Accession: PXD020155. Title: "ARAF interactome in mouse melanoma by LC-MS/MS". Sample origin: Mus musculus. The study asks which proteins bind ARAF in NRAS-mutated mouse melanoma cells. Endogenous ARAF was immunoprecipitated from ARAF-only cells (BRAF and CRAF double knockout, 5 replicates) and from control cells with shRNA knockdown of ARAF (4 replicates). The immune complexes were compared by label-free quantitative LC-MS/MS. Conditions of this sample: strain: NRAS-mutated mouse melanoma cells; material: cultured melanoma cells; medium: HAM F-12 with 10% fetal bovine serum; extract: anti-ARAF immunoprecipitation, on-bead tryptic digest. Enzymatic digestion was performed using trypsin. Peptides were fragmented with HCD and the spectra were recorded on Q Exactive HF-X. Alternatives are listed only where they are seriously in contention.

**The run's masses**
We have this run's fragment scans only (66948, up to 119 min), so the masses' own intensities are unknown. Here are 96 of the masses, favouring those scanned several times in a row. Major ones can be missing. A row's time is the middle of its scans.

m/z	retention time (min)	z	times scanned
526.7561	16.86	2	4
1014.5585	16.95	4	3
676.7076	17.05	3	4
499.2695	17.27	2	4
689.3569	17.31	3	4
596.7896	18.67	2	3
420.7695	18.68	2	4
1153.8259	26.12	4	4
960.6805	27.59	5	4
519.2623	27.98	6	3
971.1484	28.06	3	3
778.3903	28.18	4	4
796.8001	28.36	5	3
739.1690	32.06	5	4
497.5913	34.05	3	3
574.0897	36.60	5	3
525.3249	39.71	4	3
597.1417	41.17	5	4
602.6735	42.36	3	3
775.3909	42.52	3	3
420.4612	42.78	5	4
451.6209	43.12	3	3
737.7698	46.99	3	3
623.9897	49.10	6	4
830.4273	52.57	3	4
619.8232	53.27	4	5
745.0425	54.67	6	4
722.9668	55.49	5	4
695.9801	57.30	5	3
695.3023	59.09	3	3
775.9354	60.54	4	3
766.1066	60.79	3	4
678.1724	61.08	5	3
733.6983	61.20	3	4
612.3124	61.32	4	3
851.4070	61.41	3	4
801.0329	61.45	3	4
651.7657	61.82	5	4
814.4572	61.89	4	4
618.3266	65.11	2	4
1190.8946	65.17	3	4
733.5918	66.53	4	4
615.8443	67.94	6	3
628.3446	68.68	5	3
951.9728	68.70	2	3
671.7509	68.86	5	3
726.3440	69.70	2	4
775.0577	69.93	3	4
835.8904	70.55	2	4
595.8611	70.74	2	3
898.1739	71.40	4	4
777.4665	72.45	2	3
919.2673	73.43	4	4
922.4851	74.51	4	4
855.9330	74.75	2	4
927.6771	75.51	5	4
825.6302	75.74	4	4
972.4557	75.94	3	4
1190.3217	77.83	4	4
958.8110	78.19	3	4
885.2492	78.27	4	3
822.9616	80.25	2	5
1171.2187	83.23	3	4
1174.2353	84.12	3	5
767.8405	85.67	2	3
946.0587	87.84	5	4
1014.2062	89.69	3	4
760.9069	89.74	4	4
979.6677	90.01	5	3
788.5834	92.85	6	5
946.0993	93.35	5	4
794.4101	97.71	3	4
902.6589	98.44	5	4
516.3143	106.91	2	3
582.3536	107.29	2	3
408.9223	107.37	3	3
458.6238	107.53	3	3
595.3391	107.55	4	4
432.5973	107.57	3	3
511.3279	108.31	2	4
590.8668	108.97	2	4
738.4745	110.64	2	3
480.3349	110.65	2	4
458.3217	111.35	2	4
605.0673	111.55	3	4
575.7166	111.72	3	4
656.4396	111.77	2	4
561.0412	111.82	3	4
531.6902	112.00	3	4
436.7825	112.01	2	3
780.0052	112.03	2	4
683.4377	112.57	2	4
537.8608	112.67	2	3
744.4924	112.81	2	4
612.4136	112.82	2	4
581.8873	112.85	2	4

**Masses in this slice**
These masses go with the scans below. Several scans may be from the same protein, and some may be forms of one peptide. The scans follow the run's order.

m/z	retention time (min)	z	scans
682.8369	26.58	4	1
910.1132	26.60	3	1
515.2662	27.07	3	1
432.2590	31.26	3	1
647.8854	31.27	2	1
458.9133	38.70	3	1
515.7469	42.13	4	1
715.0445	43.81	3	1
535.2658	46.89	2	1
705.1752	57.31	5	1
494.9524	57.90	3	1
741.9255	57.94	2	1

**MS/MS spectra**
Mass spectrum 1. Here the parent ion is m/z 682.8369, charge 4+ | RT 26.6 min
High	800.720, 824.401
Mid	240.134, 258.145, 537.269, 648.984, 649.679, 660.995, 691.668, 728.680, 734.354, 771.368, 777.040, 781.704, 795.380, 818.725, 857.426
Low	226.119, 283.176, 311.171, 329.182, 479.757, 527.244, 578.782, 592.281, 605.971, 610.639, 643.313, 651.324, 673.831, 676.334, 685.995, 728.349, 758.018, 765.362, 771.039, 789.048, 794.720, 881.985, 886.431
Peak annotations:
240.134,b3-18
258.145,b3
311.171,b4-18
329.182,b4
479.757,y8^2
537.269,y9^2
605.971,y15^3
648.984,y16^3
651.324,y11^2
685.995,b18^3
691.668,y17^3
734.354,y18^3
800.720,y20^3
824.401,y21^3
857.426,y22^3
886.431,y23^3
Ranked matches:
  ASVAAQQQEETQRVEDREEGSRPK [firm, 99%]

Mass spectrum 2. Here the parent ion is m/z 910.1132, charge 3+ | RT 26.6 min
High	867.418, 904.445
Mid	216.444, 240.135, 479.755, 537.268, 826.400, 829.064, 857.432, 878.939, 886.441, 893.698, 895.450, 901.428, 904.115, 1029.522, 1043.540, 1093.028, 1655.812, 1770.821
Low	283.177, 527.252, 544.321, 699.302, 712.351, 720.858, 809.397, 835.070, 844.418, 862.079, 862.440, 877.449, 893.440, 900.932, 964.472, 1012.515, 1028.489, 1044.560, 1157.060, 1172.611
The same neutral mass as scan 1, in a different charge state and at about the same time. The peaks in common include scan 1's y8^2, y9^2 and y23^3.
Peak annotations:
240.135,b3-18
479.755,y8^2
537.268,y9^2
544.321,y5
720.858,y12-17^2
886.441,y23^3
904.115,precursor-18^3
904.445,precursor-17^3
964.472,y16-17^2
1028.489,b18^2
1093.028,b19^2
1655.812,b15
1770.821,b16
Ranked matches:
  ASVAAQQQEETQRVEDREEGSRPK [tentative, 60%]

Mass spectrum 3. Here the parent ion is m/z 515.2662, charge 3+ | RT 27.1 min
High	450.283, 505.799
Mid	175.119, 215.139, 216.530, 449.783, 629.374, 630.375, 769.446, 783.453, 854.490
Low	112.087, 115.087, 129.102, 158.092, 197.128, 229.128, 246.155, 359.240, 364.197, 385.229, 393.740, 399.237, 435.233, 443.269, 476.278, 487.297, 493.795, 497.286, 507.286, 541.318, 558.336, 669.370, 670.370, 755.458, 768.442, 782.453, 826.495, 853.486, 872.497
Peak annotations:
112.087,immonium R-17
158.092,y1-17
175.119,y1
359.240,y3
443.269,y8^2
Ranked matches:
  REEEDREVAAAIR [good, 90%]
Looks chimeric with: ELRAAQLAR (2+, m/z 514.30): y2 246.155, b3 399.237, y4 487.297, y5 558.336, y6 629.374, b6 669.370, b7 782.453, b8 853.486

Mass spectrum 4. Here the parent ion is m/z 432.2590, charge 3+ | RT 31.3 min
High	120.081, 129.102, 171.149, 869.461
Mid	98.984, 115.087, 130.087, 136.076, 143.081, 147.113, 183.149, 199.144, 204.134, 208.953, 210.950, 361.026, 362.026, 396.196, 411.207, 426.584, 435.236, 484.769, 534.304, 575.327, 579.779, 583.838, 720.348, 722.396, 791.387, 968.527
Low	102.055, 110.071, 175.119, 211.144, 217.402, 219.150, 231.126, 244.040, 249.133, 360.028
Peak annotations:
120.081,immonium F
129.102,y1-18
130.087,y1-17
147.113,y1
171.149,internal VV-28
199.144,internal VV
204.134,y2
211.144,b2-17
426.584,precursor-17^3
435.236,y7^2
484.769,y8^2
534.304,y9^2
575.327,y5
583.838,y10^2
722.396,y6
869.461,y7
968.527,y8
Ranked matches:
  KVVVFFTRNGK [firm, 99%]

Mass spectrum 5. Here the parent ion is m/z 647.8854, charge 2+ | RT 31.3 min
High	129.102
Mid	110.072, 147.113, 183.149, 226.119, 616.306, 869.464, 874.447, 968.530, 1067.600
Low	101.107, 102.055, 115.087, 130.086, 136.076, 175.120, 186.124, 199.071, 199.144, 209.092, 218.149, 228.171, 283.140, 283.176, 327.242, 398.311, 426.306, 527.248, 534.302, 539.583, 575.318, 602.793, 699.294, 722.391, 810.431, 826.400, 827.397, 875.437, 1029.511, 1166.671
Same neutral mass as scan 4, in a different charge state and at about the same time. Shared peaks include that scan's y1, y5, y6, y7, y8 and y9^2.
Peak annotations:
101.107,a1
129.102,y1-18
130.086,y1-17
147.113,y1
186.124,y2-18
228.171,b2
327.242,b3
398.311,a4
426.306,b4
534.302,y9^2
575.318,y5
722.391,y6
869.464,y7
968.530,y8
1067.600,y9
1166.671,y10
Ranked matches:
  KVVVFFTRNGK [firm, 99%]

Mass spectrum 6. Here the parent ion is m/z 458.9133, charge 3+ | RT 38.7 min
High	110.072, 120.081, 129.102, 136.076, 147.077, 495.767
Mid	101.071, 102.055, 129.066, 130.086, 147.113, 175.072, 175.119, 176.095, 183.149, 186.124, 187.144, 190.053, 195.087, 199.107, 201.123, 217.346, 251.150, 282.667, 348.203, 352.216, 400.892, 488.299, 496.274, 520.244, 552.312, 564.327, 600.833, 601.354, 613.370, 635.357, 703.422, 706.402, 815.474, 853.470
Peak annotations:
101.071,internal AG-28
110.072,immonium H
120.081,immonium F
129.066,internal AG
129.102,y1-18
130.086,y1-17
147.077,a2
147.113,y1
175.072,b2
251.150,internal LH
282.667,y5^2
348.203,internal PLH
400.892,y11^3
495.767,y9^2
552.312,y10^2
564.327,y5
600.833,y11^2
635.357,y6
706.402,y7
853.470,y8
Ranked matches:
  SSPLHFAAGFGRK [firm, 99%]

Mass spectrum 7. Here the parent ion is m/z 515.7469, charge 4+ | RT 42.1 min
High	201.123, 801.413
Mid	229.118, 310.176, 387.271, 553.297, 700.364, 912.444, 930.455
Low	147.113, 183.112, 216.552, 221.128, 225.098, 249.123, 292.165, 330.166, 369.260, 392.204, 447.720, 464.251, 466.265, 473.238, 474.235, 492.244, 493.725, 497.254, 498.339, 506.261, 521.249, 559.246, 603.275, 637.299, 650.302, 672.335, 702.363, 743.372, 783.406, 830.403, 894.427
Peak annotations:
147.113,y1
225.098,b2
292.165,y2-18
310.176,y2
473.238,y3
493.725,b9^2
559.246,b10^2
650.302,b12-18^2
672.335,y5
743.372,y6
830.403,y7
Ranked matches:
  SHSGEFRQGMISAAQYYK [good, 90%]
Looks chimeric with: VETFSGVYK (2+, m/z 515.27): b2 229.118, b3 330.166, y4 466.265, y5 553.297, y6 700.364, y7 801.413, y8 930.455

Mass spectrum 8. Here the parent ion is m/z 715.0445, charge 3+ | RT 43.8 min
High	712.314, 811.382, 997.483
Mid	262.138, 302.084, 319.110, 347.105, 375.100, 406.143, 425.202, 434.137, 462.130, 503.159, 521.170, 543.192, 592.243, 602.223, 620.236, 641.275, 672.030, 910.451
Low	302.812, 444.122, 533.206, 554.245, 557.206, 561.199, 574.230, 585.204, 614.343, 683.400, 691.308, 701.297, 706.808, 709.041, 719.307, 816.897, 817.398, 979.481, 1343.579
Peak annotations: no assignments
Ranked matches: unidentified

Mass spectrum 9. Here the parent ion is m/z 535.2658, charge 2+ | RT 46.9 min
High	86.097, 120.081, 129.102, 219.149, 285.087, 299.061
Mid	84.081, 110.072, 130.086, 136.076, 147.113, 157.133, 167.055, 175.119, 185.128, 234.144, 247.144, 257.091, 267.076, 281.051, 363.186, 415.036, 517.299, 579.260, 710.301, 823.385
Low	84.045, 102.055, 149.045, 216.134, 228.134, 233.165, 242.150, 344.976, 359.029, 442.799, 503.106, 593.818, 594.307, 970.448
Peak annotations:
84.045,immonium E-18
84.081,immonium K-17
86.097,immonium L/I
102.055,immonium E
120.081,immonium F
129.102,y1-18
130.086,y1-17
147.113,y1
219.149,a2
247.144,b2
363.186,y3
579.260,y5
710.301,y6
823.385,y7
970.448,y8
Ranked matches:
  VFLMSESEK [good, 95%]

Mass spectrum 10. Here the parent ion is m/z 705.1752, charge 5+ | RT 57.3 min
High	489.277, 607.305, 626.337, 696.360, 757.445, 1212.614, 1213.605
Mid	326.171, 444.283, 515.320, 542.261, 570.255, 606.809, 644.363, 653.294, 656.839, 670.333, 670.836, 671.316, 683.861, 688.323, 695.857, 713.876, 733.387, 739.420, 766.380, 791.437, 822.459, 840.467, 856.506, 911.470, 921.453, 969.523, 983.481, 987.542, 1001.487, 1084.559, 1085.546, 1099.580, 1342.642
Peak annotations:
444.283,y4
515.320,y5
570.255,internal PSGAEQ
644.363,y6
733.387,y21^3
757.445,y7
856.506,y8
983.481,b11-18
1001.487,b11
1099.580,y21^2
Ranked matches:
  VGSEKPGATSSPLLPPDHTPKPSGAEQVLEAPLSK [tentative, 60%]

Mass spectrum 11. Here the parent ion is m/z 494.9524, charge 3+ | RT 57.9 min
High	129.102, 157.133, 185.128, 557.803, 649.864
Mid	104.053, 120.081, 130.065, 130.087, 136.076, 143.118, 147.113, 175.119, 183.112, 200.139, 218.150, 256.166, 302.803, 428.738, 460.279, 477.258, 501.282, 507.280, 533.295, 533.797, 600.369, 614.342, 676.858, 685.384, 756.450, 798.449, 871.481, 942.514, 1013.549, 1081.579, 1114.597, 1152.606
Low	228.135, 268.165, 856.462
Peak annotations:
129.102,y1-18
130.087,y1-17
147.113,y1
157.133,a2
185.128,b2
200.139,y2-18
218.150,y2
256.166,b3
501.282,y4
507.280,y9^2
557.803,y10^2
614.342,y11^2
649.864,y12^2
685.384,y13^2
756.450,y6
871.481,y7
942.514,y8
1013.549,y9
1114.597,y10
Ranked matches:
  LAALTAADRVPWAK [firm, 99%]

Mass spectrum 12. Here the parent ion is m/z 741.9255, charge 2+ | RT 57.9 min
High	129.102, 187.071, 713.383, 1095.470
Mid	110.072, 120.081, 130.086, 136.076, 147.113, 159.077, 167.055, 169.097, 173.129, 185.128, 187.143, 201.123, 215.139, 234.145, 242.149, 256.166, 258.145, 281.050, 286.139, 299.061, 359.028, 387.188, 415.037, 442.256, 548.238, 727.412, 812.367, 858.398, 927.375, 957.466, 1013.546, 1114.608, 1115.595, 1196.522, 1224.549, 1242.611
The same neutral mass as scan 11, at another charge and at about the same time. Recurring here: scan 11's b2, b3, y1, y9 and y10.
Peak annotations:
129.102,y1-18
130.086,y1-17
147.113,y1
185.128,b2
201.123,y2-17
256.166,b3
442.256,b9^2
727.412,b8
1013.546,y9
1114.608,y10
Ranked matches:
  LAALTAADRVPWAK [firm, 99%]

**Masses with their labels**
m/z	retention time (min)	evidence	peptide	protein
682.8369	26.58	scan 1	ASVAAQQQEETQRVEDREEGSRPK	Znf598
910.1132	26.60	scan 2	ASVAAQQQEETQRVEDREEGSRPK (uncertain)	Znf598, if the peptide is right
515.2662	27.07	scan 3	REEEDREVAAAIR	Znf598
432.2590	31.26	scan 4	KVVVFFTRNGK	Spryd3
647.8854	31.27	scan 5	KVVVFFTRNGK	Spryd3
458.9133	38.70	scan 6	SSPLHFAAGFGRK	Tnks
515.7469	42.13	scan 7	SHSGEFRQGMISAAQYYK	Znf598
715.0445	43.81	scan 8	no label	-
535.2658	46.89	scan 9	VFLMSESEK	Ddx23
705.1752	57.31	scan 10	VGSEKPGATSSPLLPPDHTPKPSGAEQVLEAPLSK (uncertain)	Znf598, if the peptide is right
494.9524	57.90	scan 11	LAALTAADRVPWAK	Cpt1a
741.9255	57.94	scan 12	LAALTAADRVPWAK	Cpt1a

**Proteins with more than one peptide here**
- Scans 1, 3 and 7: 3 peptides of E3 ubiquitin-protein ligase ZNF598 (Znf598, Q80YR4). These scans cover residues 336-372 and 784-801 of its 908 residues. Scans 2 and 10 may belong here too.